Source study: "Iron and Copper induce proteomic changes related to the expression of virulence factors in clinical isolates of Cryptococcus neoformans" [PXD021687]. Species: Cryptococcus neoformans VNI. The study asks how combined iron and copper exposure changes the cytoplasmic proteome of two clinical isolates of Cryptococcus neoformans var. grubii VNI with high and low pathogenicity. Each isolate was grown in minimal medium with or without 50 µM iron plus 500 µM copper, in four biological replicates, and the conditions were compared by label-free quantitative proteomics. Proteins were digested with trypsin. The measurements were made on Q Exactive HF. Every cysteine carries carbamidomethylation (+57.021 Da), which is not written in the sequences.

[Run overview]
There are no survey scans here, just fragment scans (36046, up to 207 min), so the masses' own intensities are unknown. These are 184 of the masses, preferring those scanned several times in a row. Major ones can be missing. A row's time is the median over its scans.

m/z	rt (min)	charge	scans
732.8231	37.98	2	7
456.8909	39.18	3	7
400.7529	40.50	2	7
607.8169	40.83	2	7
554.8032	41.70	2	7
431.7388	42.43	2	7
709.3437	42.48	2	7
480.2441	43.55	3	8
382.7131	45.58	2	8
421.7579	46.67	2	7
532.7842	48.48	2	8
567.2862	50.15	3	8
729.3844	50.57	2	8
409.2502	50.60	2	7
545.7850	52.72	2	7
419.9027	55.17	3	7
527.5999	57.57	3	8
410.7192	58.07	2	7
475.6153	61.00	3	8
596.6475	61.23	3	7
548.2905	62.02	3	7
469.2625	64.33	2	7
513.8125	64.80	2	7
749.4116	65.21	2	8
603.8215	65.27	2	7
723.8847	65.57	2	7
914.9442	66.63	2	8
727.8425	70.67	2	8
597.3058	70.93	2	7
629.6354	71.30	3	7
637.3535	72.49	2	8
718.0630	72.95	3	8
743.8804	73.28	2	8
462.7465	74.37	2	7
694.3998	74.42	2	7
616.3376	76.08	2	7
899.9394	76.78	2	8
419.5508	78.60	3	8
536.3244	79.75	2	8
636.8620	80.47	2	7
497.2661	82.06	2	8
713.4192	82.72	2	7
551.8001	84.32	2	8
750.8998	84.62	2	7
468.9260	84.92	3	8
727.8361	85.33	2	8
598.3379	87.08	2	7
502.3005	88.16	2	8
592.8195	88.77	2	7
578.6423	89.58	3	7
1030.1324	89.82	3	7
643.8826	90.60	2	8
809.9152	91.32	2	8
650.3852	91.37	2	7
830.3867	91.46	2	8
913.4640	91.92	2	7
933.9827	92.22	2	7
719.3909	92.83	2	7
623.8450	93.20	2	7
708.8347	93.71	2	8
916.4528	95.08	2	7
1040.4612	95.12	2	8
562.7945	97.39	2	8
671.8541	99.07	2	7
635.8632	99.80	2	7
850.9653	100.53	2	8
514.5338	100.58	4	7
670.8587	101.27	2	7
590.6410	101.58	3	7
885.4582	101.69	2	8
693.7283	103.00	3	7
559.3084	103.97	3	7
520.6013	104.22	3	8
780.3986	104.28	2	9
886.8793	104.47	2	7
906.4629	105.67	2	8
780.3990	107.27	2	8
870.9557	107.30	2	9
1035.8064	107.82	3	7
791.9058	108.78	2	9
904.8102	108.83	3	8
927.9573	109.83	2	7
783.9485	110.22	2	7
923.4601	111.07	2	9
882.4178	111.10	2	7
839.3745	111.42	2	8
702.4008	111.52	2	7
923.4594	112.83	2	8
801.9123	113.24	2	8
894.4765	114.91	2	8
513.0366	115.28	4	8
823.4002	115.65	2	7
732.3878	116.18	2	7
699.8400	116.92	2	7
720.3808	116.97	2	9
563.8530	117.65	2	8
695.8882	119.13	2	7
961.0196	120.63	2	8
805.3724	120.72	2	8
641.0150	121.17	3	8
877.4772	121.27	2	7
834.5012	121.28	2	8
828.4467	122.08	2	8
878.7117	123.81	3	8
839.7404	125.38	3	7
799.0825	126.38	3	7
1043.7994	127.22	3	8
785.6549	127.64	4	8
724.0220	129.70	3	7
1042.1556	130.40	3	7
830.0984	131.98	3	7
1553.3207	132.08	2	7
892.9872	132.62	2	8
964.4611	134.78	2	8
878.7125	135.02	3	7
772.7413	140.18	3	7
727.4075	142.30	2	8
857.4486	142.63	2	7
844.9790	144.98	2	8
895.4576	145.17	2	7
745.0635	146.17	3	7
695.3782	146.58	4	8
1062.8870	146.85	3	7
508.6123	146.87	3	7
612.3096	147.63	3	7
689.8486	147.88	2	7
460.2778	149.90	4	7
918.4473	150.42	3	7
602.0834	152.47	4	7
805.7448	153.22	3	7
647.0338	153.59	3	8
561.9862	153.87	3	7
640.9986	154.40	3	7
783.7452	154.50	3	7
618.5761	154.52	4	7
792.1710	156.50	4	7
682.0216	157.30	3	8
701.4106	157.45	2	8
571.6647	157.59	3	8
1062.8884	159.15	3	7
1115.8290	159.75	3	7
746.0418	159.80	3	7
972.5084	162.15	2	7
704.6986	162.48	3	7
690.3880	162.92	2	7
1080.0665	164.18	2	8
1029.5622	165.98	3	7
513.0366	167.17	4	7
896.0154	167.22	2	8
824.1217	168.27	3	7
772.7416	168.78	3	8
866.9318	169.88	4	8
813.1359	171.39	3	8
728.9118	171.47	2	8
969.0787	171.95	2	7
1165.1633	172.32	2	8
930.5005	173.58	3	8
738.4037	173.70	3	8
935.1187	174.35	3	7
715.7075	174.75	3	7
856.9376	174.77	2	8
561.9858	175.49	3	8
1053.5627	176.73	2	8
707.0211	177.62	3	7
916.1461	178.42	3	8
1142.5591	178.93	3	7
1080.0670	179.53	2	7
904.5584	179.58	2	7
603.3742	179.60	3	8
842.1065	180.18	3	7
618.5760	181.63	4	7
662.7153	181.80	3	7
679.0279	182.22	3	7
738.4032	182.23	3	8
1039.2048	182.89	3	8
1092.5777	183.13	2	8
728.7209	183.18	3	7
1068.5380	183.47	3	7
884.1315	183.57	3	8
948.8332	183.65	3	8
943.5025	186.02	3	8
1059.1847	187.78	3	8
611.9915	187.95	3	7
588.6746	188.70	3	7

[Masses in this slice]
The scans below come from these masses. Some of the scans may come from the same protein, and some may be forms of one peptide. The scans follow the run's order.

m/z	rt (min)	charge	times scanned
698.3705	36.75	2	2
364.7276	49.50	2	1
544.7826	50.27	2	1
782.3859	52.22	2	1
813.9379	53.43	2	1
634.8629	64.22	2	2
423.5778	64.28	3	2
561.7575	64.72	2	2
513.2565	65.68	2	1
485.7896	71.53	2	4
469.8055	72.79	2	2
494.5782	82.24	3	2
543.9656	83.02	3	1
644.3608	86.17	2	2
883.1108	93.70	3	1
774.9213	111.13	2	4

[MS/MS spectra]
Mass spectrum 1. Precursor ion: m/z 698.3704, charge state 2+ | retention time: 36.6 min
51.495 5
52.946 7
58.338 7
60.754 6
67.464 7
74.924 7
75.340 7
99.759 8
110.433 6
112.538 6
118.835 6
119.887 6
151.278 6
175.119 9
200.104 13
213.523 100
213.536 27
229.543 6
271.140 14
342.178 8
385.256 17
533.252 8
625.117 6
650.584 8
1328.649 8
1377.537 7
Assignments:
mz,ion
175.119,y1
385.256,y3
200.104,b2
271.140,b3
342.178,b4
What it could be:
1. QAAAQANVEQPIR (0.90)
Protein: Septin (CNAG_02196, J9VSM5)

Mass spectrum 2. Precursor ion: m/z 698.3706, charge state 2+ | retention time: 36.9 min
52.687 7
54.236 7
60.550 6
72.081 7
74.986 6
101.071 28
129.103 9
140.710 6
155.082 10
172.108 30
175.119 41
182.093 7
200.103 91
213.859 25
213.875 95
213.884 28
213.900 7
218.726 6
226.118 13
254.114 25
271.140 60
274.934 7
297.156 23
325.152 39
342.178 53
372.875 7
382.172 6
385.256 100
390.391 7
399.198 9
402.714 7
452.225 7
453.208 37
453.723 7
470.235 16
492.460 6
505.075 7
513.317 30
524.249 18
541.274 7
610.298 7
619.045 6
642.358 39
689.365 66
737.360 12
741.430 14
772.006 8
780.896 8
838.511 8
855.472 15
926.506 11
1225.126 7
The same precursor as scan 1 and at about the same time. Recurring here: scan 1's b2, b3, b4, y1 and y3.
Assignments:
mz,ion
175.119,y1
385.256,y3
513.317,y4
642.358,y5
741.430,y6
855.472,y7
926.506,y8
200.103,b2
271.140,b3
342.178,b4
470.235,b5
541.274,b6
182.093,b2-H2O
254.114,b3-NH3
325.152,b4-NH3
452.225,b5-H2O
453.208,b5-NH3
524.249,b6-NH3
737.360,b8-NH3
101.071,a1
172.108,a2
689.365,parent-H2O(2+)
226.118,int QP
72.081,immonium V
What it could be:
1. QAAAQANVEQPIR (0.99)
Protein: Septin (CNAG_02196, J9VSM5)

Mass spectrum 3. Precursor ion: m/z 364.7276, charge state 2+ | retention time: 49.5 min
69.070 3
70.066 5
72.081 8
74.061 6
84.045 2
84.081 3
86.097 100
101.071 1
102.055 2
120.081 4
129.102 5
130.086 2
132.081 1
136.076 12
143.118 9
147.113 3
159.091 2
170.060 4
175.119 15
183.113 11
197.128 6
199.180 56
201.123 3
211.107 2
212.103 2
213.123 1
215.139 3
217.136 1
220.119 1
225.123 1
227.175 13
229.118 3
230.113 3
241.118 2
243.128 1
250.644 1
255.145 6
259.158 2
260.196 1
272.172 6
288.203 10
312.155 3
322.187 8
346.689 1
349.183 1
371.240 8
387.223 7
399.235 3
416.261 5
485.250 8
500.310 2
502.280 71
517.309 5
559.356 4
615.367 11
Assignments: no assignments
What it could be: not identified

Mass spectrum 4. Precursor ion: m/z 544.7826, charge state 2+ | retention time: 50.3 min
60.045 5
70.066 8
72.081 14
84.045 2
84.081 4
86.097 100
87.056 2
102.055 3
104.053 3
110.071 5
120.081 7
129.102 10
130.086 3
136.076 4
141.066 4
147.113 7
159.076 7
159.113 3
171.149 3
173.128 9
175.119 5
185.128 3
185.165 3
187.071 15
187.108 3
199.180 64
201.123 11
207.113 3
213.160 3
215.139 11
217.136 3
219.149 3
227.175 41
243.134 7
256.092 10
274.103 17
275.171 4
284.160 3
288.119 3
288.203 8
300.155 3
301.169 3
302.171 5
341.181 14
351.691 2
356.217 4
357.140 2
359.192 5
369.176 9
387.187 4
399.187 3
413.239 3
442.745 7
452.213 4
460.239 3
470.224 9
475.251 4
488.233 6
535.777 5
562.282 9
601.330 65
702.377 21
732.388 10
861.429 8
Assignments:
mz,ion
175.119,y1
288.203,y2
601.330,y5
301.169,y5(2+)
702.377,y6
351.691,y6(2+)
187.071,b2
274.103,b3
387.187,b4
488.233,b5
442.745,y8-H2O(2+)
256.092,b3-H2O
369.176,b4-H2O
470.224,b5-H2O
159.076,a2
359.192,a4
460.239,a5
535.777,parent-H2O(2+)
173.128,int SL-CO
201.123,int SL
215.139,int LT
243.134,int EL
284.160,int SLT-H2O
302.171,int SLT
60.045,immonium S
70.066,immonium P
84.045,immonium E-H2O
86.097,immonium L/I
102.055,immonium E
What it could be:
1. ADSLTPSELR (0.99)
Protein: Septin (CNAG_02196, J9VSM5)
Probable co-eluting peptide: ILEGLSAEQK/2 at m/z 544.30, with y1 147.113, b2 227.175, y2 275.171, b3 356.217, b4 413.239, y4 475.251, y5 562.282, y7 732.388, y8 861.429

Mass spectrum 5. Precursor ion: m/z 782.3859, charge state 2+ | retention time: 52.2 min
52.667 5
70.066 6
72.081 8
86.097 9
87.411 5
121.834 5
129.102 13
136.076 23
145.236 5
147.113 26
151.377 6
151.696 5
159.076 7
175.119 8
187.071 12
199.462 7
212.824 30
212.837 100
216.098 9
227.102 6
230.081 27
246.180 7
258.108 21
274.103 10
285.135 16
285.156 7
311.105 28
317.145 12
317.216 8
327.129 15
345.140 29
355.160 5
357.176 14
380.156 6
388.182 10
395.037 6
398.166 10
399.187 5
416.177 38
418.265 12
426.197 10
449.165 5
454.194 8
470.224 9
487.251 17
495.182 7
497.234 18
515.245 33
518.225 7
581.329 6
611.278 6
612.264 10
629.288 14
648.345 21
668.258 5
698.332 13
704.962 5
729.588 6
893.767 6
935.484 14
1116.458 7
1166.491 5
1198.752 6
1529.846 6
Assignments:
mz,ion
147.113,y1
246.180,y2
317.216,y3
418.265,y4
581.329,y5
935.484,y8
159.076,b2
216.098,b3
345.140,b4
416.177,b5
515.245,b6
629.288,b7
129.102,y1-H2O
327.129,b4-H2O
398.166,b5-H2O
497.234,b6-H2O
611.278,b7-H2O
612.264,b7-NH3
317.145,a4
388.182,a5
487.251,a6
258.108,int GEA
274.103,int SGE
285.156,int AVN
355.160,int PQE
357.176,int GEAV
518.225,int PQEY
70.066,immonium P
72.081,immonium V
136.076,immonium Y
What it could be:
1. ASGEAVNPQEYTAVK (0.99)
Protein: leucine--tRNA ligase (CNAG_06123, J9VVR3)

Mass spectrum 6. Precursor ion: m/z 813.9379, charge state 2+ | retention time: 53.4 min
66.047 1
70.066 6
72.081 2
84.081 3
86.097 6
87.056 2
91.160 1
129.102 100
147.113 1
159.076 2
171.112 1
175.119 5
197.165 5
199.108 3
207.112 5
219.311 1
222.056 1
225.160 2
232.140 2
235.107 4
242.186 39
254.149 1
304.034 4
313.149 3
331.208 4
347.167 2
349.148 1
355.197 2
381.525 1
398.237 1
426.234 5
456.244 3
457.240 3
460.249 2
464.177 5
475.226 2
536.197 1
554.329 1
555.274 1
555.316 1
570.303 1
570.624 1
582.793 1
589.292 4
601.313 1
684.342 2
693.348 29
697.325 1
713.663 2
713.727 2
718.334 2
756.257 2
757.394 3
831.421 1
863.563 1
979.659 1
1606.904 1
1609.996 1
Assignments:
mz,ion
175.119,y1
331.208,y3
460.249,y4
589.292,y5
718.334,y6
831.421,y7
693.348,y12(2+)
757.394,y13(2+)
242.186,b2
554.329,b5
684.342,y12-H2O(2+)
225.160,b2-NH3
313.149,int PTN
426.234,int PTNI
555.274,int PTNIE
70.066,immonium P
72.081,immonium V
84.081,immonium K-NH3
86.097,immonium L/I
87.056,immonium N
What it could be:
1. IKPTNIELEEEGVR (0.99)
Protein: Septin (CNAG_02196, J9VSM5)

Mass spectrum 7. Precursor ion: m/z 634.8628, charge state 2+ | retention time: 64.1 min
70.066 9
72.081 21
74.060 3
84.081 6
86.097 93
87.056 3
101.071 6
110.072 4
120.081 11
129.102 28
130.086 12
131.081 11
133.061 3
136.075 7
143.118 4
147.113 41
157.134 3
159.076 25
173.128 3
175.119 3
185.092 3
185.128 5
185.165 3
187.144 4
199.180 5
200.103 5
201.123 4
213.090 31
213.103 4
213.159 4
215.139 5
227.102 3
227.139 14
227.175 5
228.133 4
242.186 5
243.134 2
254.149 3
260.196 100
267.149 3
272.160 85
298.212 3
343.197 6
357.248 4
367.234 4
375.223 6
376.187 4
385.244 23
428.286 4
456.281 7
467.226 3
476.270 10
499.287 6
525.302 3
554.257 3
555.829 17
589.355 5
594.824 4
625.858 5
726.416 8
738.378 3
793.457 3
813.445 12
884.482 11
Assignments:
mz,ion
147.113,y1
260.196,y2
375.223,y3
476.270,y4
589.355,y5
726.416,y6
813.445,y7
884.482,y8
499.287,y9(2+)
555.829,y10(2+)
159.076,b2
272.160,b3
385.244,b4
456.281,b5
793.457,b8
129.102,y1-H2O
130.086,y1-NH3
242.186,y2-H2O
254.149,b3-H2O
367.234,b4-H2O
525.302,b6-H2O
131.081,a2
357.248,a4
428.286,a5
625.858,parent-H2O(2+)
157.134,int AL-CO
185.128,int AL
187.144,int LT-CO
199.180,int LL-CO
215.139,int LT
227.175,int LL
298.212,int ALL
467.226,int HLTD
74.060,immonium T
84.081,immonium K-NH3
86.097,immonium L/I
110.072,immonium H
What it could be:
1. SALLASHLTDLK (0.99)
Protein: Septin (CNAG_02196, J9VSM5)

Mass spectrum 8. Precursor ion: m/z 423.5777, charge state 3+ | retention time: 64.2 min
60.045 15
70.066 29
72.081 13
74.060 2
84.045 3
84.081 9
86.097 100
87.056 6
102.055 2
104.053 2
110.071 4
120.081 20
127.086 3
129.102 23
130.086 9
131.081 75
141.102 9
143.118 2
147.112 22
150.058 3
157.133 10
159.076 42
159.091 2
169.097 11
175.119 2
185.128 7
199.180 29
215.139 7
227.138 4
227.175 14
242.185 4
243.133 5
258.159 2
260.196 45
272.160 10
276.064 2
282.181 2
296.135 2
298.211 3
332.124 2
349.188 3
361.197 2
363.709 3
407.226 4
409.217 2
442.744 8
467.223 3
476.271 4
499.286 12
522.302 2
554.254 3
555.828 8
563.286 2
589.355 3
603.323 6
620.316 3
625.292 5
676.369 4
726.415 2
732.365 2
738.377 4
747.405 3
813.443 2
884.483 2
Same neutral mass as scan 7, at another charge and at about the same time. The peaks in common include that scan's y2, y4, y5, y6, y7, y8, y9(2+) and y10(2+).
Assignments:
mz,ion
147.112,y1
74.060,y1(2+)
260.196,y2
476.271,y4
589.355,y5
726.415,y6
363.709,y6(2+)
813.443,y7
407.226,y7(2+)
884.483,y8
442.744,y8(2+)
499.286,y9(2+)
555.828,y10(2+)
159.076,b2
272.160,b3
129.102,y1-H2O
130.086,y1-NH3
242.185,y2-H2O
60.045,a1
131.081,a2
157.133,int AL-CO
185.128,int AL
199.180,int LL-CO
215.139,int LT
227.175,int LL
296.135,int ASH
298.211,int ALL
409.217,int LASH
467.223,int HLTD
84.081,immonium K-NH3
86.097,immonium L/I
110.071,immonium H
What it could be:
1. SALLASHLTDLK (0.99)
Protein: Septin (CNAG_02196, J9VSM5)

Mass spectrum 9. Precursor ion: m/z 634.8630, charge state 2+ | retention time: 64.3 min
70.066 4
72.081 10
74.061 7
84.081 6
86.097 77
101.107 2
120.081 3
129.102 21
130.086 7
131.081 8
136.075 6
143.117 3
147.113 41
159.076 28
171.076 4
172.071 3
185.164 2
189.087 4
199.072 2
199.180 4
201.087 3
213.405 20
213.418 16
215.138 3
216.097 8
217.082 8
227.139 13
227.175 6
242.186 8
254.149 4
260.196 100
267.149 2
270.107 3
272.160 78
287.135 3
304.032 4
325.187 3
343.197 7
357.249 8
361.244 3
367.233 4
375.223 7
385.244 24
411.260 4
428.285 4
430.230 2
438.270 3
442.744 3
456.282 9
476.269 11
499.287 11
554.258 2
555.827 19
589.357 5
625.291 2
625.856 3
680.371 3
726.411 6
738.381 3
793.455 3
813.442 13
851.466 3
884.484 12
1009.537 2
Same neutral mass as scan 8, at another charge and at about the same time. Shared peaks include that scan's y4, y5, y6, y7, y8, y8(2+), y9(2+) and y10(2+).
Assignments:
mz,ion
147.113,y1
260.196,y2
375.223,y3
476.269,y4
589.357,y5
726.411,y6
813.442,y7
884.484,y8
442.744,y8(2+)
499.287,y9(2+)
555.827,y10(2+)
159.076,b2
272.160,b3
385.244,b4
456.282,b5
680.371,b7
793.455,b8
1009.537,b10
129.102,y1-H2O
130.086,y1-NH3
242.186,y2-H2O
254.149,b3-H2O
367.233,b4-H2O
438.270,b5-H2O
131.081,a2
357.249,a4
428.285,a5
625.856,parent-H2O(2+)
189.087,int TD-CO
199.072,int TD-H2O
199.180,int LL-CO
215.138,int LT
217.082,int TD
227.175,int LL
74.061,immonium T
84.081,immonium K-NH3
86.097,immonium L/I
101.107,immonium K
What it could be:
1. SALLASHLTDLK (0.99)
Protein: Septin (CNAG_02196, J9VSM5)

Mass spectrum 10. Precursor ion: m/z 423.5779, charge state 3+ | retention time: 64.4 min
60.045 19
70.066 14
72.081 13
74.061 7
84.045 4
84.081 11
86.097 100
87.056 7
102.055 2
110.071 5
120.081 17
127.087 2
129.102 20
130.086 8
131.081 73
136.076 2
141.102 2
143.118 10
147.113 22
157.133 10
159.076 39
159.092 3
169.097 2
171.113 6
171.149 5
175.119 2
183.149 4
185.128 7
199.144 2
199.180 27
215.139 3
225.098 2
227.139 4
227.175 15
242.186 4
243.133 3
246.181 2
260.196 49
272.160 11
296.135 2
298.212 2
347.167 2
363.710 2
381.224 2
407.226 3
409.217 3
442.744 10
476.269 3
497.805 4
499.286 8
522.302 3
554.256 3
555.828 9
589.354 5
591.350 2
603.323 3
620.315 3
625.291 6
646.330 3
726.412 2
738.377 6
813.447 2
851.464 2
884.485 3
Same neutral mass as scan 9, in a different charge state and at about the same time. Shared peaks include scan 9's y4, y5, y6, y7, y8, y8(2+), y9(2+) and y10(2+).
Assignments:
mz,ion
147.113,y1
74.061,y1(2+)
260.196,y2
476.269,y4
589.354,y5
726.412,y6
363.710,y6(2+)
813.447,y7
407.226,y7(2+)
884.485,y8
442.744,y8(2+)
499.286,y9(2+)
555.828,y10(2+)
591.350,y11(2+)
159.076,b2
272.160,b3
129.102,y1-H2O
130.086,y1-NH3
242.186,y2-H2O
60.045,a1
131.081,a2
157.133,int AL-CO
185.128,int AL
199.180,int LL-CO
215.139,int LT
225.098,int SH
227.175,int LL
296.135,int ASH
298.212,int ALL
409.217,int LASH
84.081,immonium K-NH3
86.097,immonium L/I
110.071,immonium H
What it could be:
1. SALLASHLTDLK (0.99)
Protein: Septin (CNAG_02196, J9VSM5)

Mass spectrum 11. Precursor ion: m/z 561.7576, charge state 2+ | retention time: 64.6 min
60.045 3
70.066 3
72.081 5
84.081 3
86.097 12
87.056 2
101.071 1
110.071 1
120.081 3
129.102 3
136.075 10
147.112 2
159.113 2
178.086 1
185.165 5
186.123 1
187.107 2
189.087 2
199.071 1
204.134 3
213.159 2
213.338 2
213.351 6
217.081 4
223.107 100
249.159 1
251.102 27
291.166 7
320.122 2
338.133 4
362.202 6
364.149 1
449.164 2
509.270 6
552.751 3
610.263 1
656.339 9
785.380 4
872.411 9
Assignments:
mz,ion
147.112,y1
204.134,y2
291.166,y3
362.202,y4
509.270,y5
656.339,y6
785.380,y7
872.411,y8
251.102,b2
338.133,b3
129.102,y1-H2O
186.123,y2-H2O
187.107,y2-NH3
320.122,b3-H2O
449.164,b4-H2O
60.045,a1
223.107,a2
552.751,parent-H2O(2+)
189.087,int SE-CO
199.071,int SE-H2O
217.081,int SE
364.149,int SEF
84.081,immonium K-NH3
120.081,immonium F
136.075,immonium Y
What it could be:
1. SYSEFFASGK (0.99)
Protein: leucine--tRNA ligase (CNAG_06123, J9VVR3)

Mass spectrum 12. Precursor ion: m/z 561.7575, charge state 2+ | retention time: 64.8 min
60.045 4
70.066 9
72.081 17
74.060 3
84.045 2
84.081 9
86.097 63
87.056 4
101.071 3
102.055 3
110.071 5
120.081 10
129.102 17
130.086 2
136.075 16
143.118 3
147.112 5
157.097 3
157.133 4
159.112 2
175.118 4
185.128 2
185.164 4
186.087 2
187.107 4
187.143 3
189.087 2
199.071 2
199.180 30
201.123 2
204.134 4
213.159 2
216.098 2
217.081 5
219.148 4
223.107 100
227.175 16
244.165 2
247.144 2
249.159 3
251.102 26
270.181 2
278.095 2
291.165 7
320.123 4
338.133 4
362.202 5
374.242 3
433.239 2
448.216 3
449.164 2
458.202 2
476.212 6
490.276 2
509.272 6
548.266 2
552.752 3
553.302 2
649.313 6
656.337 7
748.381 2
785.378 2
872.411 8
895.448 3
The same precursor as scan 11 and at about the same time. Shared peaks include scan 11's y1, y2, y3, y4, y5, y6, y7 and y8.
Assignments:
mz,ion
147.112,y1
204.134,y2
291.165,y3
362.202,y4
509.272,y5
656.337,y6
785.378,y7
872.411,y8
251.102,b2
338.133,b3
129.102,y1-H2O
130.086,y1-NH3
187.107,y2-NH3
320.123,b3-H2O
449.164,b4-H2O
60.045,a1
223.107,a2
552.752,parent-H2O(2+)
189.087,int SE-CO
199.071,int SE-H2O
216.098,int ASG
217.081,int SE
84.045,immonium E-H2O
84.081,immonium K-NH3
102.055,immonium E
120.081,immonium F
136.075,immonium Y
What it could be:
1. SYSEFFASGK (0.99)
Protein: leucine--tRNA ligase (CNAG_06123, J9VVR3)

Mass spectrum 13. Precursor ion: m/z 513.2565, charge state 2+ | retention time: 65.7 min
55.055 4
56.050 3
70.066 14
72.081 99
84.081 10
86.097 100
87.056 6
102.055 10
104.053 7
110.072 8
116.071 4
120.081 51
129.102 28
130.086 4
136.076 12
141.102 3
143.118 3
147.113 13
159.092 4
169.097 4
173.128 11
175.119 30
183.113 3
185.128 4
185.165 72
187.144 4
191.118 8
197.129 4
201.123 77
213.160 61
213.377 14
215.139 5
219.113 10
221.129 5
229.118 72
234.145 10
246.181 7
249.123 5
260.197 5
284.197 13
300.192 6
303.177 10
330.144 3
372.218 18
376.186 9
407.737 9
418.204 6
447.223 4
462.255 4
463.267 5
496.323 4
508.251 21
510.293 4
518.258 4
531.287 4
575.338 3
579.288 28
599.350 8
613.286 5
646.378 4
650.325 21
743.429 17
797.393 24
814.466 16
Assignments:
mz,ion
175.119,y1
508.251,y4
579.288,y5
650.325,y6
797.393,y7
229.118,b2
376.186,b3
447.223,b4
518.258,b5
201.123,a2
191.118,int FA-CO
219.113,int FA
72.081,immonium V
102.055,immonium E
120.081,immonium F
What it could be:
1. VEFAAGFER (0.99)
Protein: leucine--tRNA ligase (CNAG_06123, J9VVR3)
Probable co-eluting peptide: VIAPALIDSK/2 at m/z 513.81, with y1 147.113, b2 213.160, y2 234.145, b3 284.197, y4 462.255, y5 575.338, y6 646.378, y7 743.429, y8 814.466

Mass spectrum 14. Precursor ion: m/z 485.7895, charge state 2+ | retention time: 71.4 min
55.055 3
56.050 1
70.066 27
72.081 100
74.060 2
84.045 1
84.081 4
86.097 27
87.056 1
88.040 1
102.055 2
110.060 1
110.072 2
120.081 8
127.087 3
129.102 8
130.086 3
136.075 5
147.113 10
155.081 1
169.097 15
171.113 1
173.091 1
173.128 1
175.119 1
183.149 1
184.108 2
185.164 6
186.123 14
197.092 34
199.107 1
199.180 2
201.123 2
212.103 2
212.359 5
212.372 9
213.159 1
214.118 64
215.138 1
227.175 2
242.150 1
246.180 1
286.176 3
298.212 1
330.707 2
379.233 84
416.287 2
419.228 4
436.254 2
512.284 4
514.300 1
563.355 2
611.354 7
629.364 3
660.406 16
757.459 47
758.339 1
Assignments:
mz,ion
147.113,y1
246.180,y2
416.287,y4
563.355,y5
660.406,y6
330.707,y6(2+)
757.459,y7
379.233,y7(2+)
436.254,y8(2+)
214.118,b2
129.102,y1-H2O
130.086,y1-NH3
197.092,b2-NH3
186.123,a2
171.113,int GL
184.108,int NP-CO
185.164,int LV-CO
212.103,int NP
213.159,int LV
512.284,int PPFGL
514.300,int PFGLV
611.354,int PPFGLV
70.066,immonium P
72.081,immonium V
84.081,immonium K-NH3
86.097,immonium L/I
87.056,immonium N
120.081,immonium F
What it could be:
1. VNPPFGLVK (0.99)
Protein: leucine--tRNA ligase (CNAG_06123, J9VVR3)

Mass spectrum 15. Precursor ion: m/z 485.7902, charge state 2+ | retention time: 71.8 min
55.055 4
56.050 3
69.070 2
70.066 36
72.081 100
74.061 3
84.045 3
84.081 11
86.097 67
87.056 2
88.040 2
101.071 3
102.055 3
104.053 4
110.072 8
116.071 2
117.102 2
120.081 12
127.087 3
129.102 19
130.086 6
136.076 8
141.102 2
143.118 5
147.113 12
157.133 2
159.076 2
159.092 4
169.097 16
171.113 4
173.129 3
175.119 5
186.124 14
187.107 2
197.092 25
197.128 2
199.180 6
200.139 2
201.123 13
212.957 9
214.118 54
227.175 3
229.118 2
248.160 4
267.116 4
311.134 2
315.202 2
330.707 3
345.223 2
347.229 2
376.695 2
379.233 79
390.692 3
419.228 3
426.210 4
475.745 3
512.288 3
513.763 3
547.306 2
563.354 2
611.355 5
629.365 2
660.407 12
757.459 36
Same precursor as scan 14 and at about the same time. Recurring here: scan 14's b2, y1, y5, y6, y6(2+), y7 and y7(2+).
Assignments:
mz,ion
147.113,y1
563.354,y5
660.407,y6
330.707,y6(2+)
757.459,y7
379.233,y7(2+)
214.118,b2
129.102,y1-H2O
130.086,y1-NH3
197.092,b2-NH3
186.124,a2
143.118,int GL-CO
171.113,int GL
512.288,int PPFGL
611.355,int PPFGLV
70.066,immonium P
72.081,immonium V
84.081,immonium K-NH3
86.097,immonium L/I
87.056,immonium N
120.081,immonium F
What it could be:
1. VNPPFGLVK (0.98)
Protein: leucine--tRNA ligase (CNAG_06123, J9VVR3)

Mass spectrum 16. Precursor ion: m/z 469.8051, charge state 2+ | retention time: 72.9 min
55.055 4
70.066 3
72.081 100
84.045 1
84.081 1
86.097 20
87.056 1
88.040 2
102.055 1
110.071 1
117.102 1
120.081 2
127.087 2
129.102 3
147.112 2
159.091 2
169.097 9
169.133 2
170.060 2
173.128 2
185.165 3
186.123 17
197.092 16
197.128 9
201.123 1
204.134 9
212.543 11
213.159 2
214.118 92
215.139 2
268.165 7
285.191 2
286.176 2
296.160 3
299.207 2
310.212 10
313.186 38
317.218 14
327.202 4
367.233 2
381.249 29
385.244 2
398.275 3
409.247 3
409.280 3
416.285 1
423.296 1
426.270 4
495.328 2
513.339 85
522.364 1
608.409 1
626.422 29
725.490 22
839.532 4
Assignments:
mz,ion
147.112,y1
204.134,y2
317.218,y3
416.285,y4
513.339,y5
626.422,y6
725.490,y7
839.532,y8
214.118,b2
313.186,b3
426.270,b4
129.102,y1-H2O
299.207,y3-H2O
398.275,y4-H2O
197.092,b2-NH3
296.160,b3-NH3
409.247,b4-NH3
186.123,a2
285.191,a3
169.133,int PV-CO
185.165,int VI-CO
197.128,int PV
213.159,int VI
310.212,int VIP
327.202,int NVI
367.233,int PVIG
409.280,int VIPV
423.296,int IPVI
70.066,immonium P
72.081,immonium V
84.081,immonium K-NH3
86.097,immonium L/I
87.056,immonium N
What it could be:
1. VNVIPVIGK (0.99)
Protein: Septin (CNAG_02196, J9VSM5)

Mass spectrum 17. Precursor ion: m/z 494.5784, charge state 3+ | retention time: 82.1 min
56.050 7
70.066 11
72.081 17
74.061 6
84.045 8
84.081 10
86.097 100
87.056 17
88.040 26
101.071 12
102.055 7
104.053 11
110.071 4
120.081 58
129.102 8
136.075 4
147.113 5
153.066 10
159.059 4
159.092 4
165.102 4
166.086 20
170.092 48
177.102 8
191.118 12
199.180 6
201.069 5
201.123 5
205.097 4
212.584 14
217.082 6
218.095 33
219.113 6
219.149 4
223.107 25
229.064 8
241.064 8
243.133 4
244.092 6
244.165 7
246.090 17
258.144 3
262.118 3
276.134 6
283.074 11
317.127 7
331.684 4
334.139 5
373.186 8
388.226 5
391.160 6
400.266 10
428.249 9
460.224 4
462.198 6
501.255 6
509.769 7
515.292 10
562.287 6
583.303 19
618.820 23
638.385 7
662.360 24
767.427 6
Assignments:
mz,ion
147.113,y1
74.061,y1(2+)
244.165,y2
400.266,y3
515.292,y4
662.360,y5
331.684,y5(2+)
388.226,y6(2+)
509.769,y8(2+)
583.303,y9(2+)
618.820,y10(2+)
246.090,b2
317.127,b3
129.102,y1-H2O
501.255,y8-NH3(2+)
229.064,b2-NH3
87.056,a1
218.095,a2
191.118,int AF-CO
219.113,int AF
244.092,int QD
276.134,int FQ
391.160,int FQD
462.198,int AFQD
70.066,immonium P
84.045,immonium Q-NH3
84.081,immonium K-NH3
86.097,immonium L/I
88.040,immonium D
101.071,immonium Q
104.053,immonium M
120.081,immonium F
What it could be:
1. NMAFQDIFDRPK (0.99)
Protein: leucine--tRNA ligase (CNAG_06123, J9VVR3)

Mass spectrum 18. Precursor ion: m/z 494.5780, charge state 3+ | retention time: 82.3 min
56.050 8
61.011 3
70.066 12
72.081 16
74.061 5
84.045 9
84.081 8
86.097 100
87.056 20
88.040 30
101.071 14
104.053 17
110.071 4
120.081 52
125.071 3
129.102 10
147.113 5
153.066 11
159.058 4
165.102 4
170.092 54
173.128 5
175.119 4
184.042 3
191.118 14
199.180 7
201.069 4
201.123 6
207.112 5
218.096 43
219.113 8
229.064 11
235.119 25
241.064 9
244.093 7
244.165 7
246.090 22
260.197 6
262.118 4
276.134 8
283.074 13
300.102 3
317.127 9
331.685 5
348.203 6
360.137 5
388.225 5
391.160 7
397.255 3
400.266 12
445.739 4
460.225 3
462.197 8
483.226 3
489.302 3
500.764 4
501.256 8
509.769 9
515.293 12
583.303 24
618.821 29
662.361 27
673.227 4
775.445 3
Same precursor as scan 17 and at about the same time. Shared peaks include scan 17's y3, y4, y5, y5(2+), y6(2+), y8(2+), y9(2+) and y10(2+).
Assignments:
mz,ion
147.113,y1
74.061,y1(2+)
244.165,y2
400.266,y3
515.293,y4
662.361,y5
331.685,y5(2+)
775.445,y6
388.225,y6(2+)
445.739,y7(2+)
509.769,y8(2+)
583.303,y9(2+)
618.821,y10(2+)
246.090,b2
317.127,b3
129.102,y1-H2O
500.764,y8-H2O(2+)
501.256,y8-NH3(2+)
229.064,b2-NH3
300.102,b3-NH3
87.056,a1
218.096,a2
191.118,int AF-CO
219.113,int AF
244.093,int QD
276.134,int FQ
391.160,int FQD
462.197,int AFQD
70.066,immonium P
84.045,immonium Q-NH3
84.081,immonium K-NH3
86.097,immonium L/I
88.040,immonium D
101.071,immonium Q
104.053,immonium M
120.081,immonium F
What it could be:
1. NMAFQDIFDRPK (0.99)
Protein: leucine--tRNA ligase (CNAG_06123, J9VVR3)

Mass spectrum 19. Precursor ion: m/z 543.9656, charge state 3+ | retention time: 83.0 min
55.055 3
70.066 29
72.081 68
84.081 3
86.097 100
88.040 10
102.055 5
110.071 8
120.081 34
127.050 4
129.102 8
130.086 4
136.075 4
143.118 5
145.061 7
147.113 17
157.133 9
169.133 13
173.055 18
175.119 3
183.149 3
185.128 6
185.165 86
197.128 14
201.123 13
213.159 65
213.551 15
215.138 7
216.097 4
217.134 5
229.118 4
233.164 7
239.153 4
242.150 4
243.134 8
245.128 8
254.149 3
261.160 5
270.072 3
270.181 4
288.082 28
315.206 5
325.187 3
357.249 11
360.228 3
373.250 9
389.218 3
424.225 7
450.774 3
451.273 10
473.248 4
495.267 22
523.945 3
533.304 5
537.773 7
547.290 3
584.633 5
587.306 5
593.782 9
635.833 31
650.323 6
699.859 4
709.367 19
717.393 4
Assignments:
mz,ion
147.113,y1
357.249,y3
717.393,y7
537.773,y10(2+)
587.306,y11(2+)
635.833,y12(2+)
424.225,y12(3+)
709.367,y13(2+)
473.248,y13(3+)
213.159,b2
360.228,b3
129.102,y1-H2O
130.086,y1-NH3
185.165,a2
169.133,int PV-CO
197.128,int PV
217.134,int FP-CO
233.164,int LF-CO
245.128,int FP
254.149,int PVG
261.160,int LF
70.066,immonium P
72.081,immonium V
84.081,immonium K-NH3
86.097,immonium L/I
110.071,immonium H
120.081,immonium F
136.075,immonium Y
What it could be:
1. VLFPVGYHATGMPIK (0.99)
Protein: leucine--tRNA ligase (CNAG_06123, J9VVR3)

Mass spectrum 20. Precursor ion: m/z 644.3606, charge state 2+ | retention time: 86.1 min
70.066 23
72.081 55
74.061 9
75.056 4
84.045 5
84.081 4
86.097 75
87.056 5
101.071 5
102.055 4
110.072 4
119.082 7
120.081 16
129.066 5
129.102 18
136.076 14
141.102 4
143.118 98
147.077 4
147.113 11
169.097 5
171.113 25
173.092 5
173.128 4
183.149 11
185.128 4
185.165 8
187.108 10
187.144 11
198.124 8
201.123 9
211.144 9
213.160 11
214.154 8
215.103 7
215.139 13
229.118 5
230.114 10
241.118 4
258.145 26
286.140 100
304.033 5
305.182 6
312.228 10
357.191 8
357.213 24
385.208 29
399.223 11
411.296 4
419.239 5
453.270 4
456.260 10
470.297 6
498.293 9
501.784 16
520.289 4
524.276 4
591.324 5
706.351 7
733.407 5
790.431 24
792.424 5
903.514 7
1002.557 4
Assignments:
mz,ion
147.113,y1
305.182,y3
733.407,y7
790.431,y8
903.514,y9
171.113,b2
286.140,b3
385.208,b4
498.293,b5
129.102,y1-H2O
143.118,a2
258.145,a3
357.213,a4
470.297,a5
185.165,int VI-CO
187.108,int DV-CO
201.123,int DL-CO
213.160,int VI
215.103,int DV
229.118,int DL
399.223,int ADVI
72.081,immonium V
74.061,immonium T
84.081,immonium K-NH3
86.097,immonium L/I
What it could be:
1. VADVIGSDLLGTK (0.99)
Protein: leucine--tRNA ligase (CNAG_06123, J9VVR3)

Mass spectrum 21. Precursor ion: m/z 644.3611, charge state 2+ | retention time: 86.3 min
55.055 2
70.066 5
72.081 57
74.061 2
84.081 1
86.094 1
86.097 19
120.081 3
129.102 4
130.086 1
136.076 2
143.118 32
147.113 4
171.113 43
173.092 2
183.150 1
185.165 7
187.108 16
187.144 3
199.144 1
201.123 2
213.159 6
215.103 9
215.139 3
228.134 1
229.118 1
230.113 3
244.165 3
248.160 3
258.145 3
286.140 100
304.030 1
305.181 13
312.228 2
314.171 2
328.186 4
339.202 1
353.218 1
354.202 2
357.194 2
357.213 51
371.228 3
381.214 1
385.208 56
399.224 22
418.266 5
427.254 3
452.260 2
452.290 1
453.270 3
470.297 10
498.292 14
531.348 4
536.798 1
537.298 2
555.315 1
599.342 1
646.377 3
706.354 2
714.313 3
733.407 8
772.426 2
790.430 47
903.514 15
The same precursor as scan 20 and at about the same time. Recurring here: that scan's b3, b4, b5, y1, y3, y7, y8 and y9.
Assignments:
mz,ion
147.113,y1
248.160,y2
305.181,y3
418.266,y4
531.348,y5
646.377,y6
733.407,y7
790.430,y8
903.514,y9
452.260,y9(2+)
171.113,b2
286.140,b3
385.208,b4
498.292,b5
555.315,b6
129.102,y1-H2O
130.086,y1-NH3
772.426,y8-H2O
537.298,b6-H2O
143.118,a2
258.145,a3
357.213,a4
470.297,a5
185.165,int VI-CO
187.108,int DV-CO
201.123,int DL-CO
213.159,int VI
215.103,int DV
229.118,int DL
328.186,int DVI
399.224,int ADVI
72.081,immonium V
74.061,immonium T
84.081,immonium K-NH3
86.097,immonium L/I
What it could be:
1. VADVIGSDLLGTK (0.99)
Protein: leucine--tRNA ligase (CNAG_06123, J9VVR3)

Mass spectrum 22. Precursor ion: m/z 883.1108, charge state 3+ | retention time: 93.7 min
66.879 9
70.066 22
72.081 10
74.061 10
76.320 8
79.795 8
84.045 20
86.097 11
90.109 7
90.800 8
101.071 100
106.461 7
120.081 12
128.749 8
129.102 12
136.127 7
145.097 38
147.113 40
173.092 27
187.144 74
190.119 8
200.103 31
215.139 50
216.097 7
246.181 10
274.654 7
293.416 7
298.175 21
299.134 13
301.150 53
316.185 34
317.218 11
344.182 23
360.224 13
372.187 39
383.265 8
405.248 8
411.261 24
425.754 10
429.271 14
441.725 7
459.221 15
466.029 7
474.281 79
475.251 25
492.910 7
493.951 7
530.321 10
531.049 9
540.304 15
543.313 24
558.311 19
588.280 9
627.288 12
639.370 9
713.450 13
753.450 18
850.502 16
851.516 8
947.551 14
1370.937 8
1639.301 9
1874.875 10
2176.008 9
Assignments:
mz,ion
147.113,y1
74.061,y1(2+)
317.218,y3
543.313,y5
753.450,y7
850.502,y8
425.754,y8(2+)
947.551,y9
474.281,y9(2+)
173.092,b2
301.150,b3
372.187,b4
459.221,b5
129.102,y1-H2O
639.370,y6-NH3
627.288,b6-H2O
145.097,a2
405.248,int PPPL
70.066,immonium P
72.081,immonium V
84.045,immonium E-H2O
86.097,immonium L/I
101.071,immonium Q
120.081,immonium F
What it could be:
1. TAQASWAEQHVFETNPPPLPEGIK (0.90)
Protein: leucine--tRNA ligase (CNAG_06123, J9VVR3)

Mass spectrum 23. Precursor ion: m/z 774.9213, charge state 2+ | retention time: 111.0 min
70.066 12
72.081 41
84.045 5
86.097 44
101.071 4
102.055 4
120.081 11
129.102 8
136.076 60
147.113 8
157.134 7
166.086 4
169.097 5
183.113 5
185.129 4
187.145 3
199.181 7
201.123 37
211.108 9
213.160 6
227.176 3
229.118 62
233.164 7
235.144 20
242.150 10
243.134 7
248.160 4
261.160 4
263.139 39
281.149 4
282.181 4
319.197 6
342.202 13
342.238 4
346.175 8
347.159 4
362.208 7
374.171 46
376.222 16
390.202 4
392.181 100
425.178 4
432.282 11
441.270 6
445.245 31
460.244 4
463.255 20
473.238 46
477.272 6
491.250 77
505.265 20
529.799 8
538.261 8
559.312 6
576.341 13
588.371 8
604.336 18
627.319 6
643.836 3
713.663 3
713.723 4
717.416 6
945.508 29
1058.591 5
Assignments:
mz,ion
147.113,y1
248.160,y2
319.197,y3
432.282,y4
588.371,y6
717.416,y7
945.508,y9
1058.591,y10
529.799,y10(2+)
229.118,b2
392.181,b3
491.250,b4
604.336,b5
129.102,y1-H2O
211.108,b2-H2O
374.171,b3-H2O
473.238,b4-H2O
102.055,a1
201.123,a2
463.255,a4
576.341,a5
157.134,int LA-CO
185.129,int LA
213.160,int VL
235.144,int VY-CO
263.139,int VY
362.208,int VYV
376.222,int YVL
627.319,int PMEGVL
70.066,immonium P
72.081,immonium V
84.045,immonium E-H2O
86.097,immonium L/I
136.076,immonium Y
What it could be:
1. EVYVLPMEGVLATK (0.99)
Protein: leucine--tRNA ligase (CNAG_06123, J9VVR3)

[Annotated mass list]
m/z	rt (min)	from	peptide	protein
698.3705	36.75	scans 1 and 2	QAAAQANVEQPIR	Septin (J9VSM5)
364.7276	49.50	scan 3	unknown	-
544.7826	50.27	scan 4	ADSLTPSELR	Septin (J9VSM5)
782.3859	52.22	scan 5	ASGEAVNPQEYTAVK	leucine--tRNA ligase (J9VVR3)
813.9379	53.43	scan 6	IKPTNIELEEEGVR	Septin (J9VSM5)
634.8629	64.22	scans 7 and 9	SALLASHLTDLK	Septin (J9VSM5)
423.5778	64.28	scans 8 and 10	SALLASHLTDLK	Septin (J9VSM5)
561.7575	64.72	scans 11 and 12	SYSEFFASGK	leucine--tRNA ligase (J9VVR3)
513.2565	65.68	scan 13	VEFAAGFER	leucine--tRNA ligase (J9VVR3)
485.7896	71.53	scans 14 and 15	VNPPFGLVK	leucine--tRNA ligase (J9VVR3)
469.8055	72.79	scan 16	VNVIPVIGK	Septin (J9VSM5)
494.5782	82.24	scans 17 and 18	NMAFQDIFDRPK	leucine--tRNA ligase (J9VVR3)
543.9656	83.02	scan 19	VLFPVGYHATGMPIK	leucine--tRNA ligase (J9VVR3)
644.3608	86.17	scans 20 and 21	VADVIGSDLLGTK	leucine--tRNA ligase (J9VVR3)
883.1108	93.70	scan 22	TAQASWAEQHVFETNPPPLPEGIK	leucine--tRNA ligase (J9VVR3)
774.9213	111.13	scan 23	EVYVLPMEGVLATK	leucine--tRNA ligase (J9VVR3)

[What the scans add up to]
- Scans 1, 2, 4, 6, 7, 8, 9, 10 and 16: 5 peptides of Septin (CNAG_02196, J9VSM5). These scans cover residues 68-94, 176-194 and 279-290 of its 390 residues.
- Scans 5, 11, 12, 13, 14, 15, 17, 18, 19, 20, 21, 22 and 23: 9 peptides of leucine--tRNA ligase (CNAG_06123, J9VVR3). These scans cover residues 32-65, 101-109, 115-129, 290-304, 373-384 and 390-425 of its 1114 residues.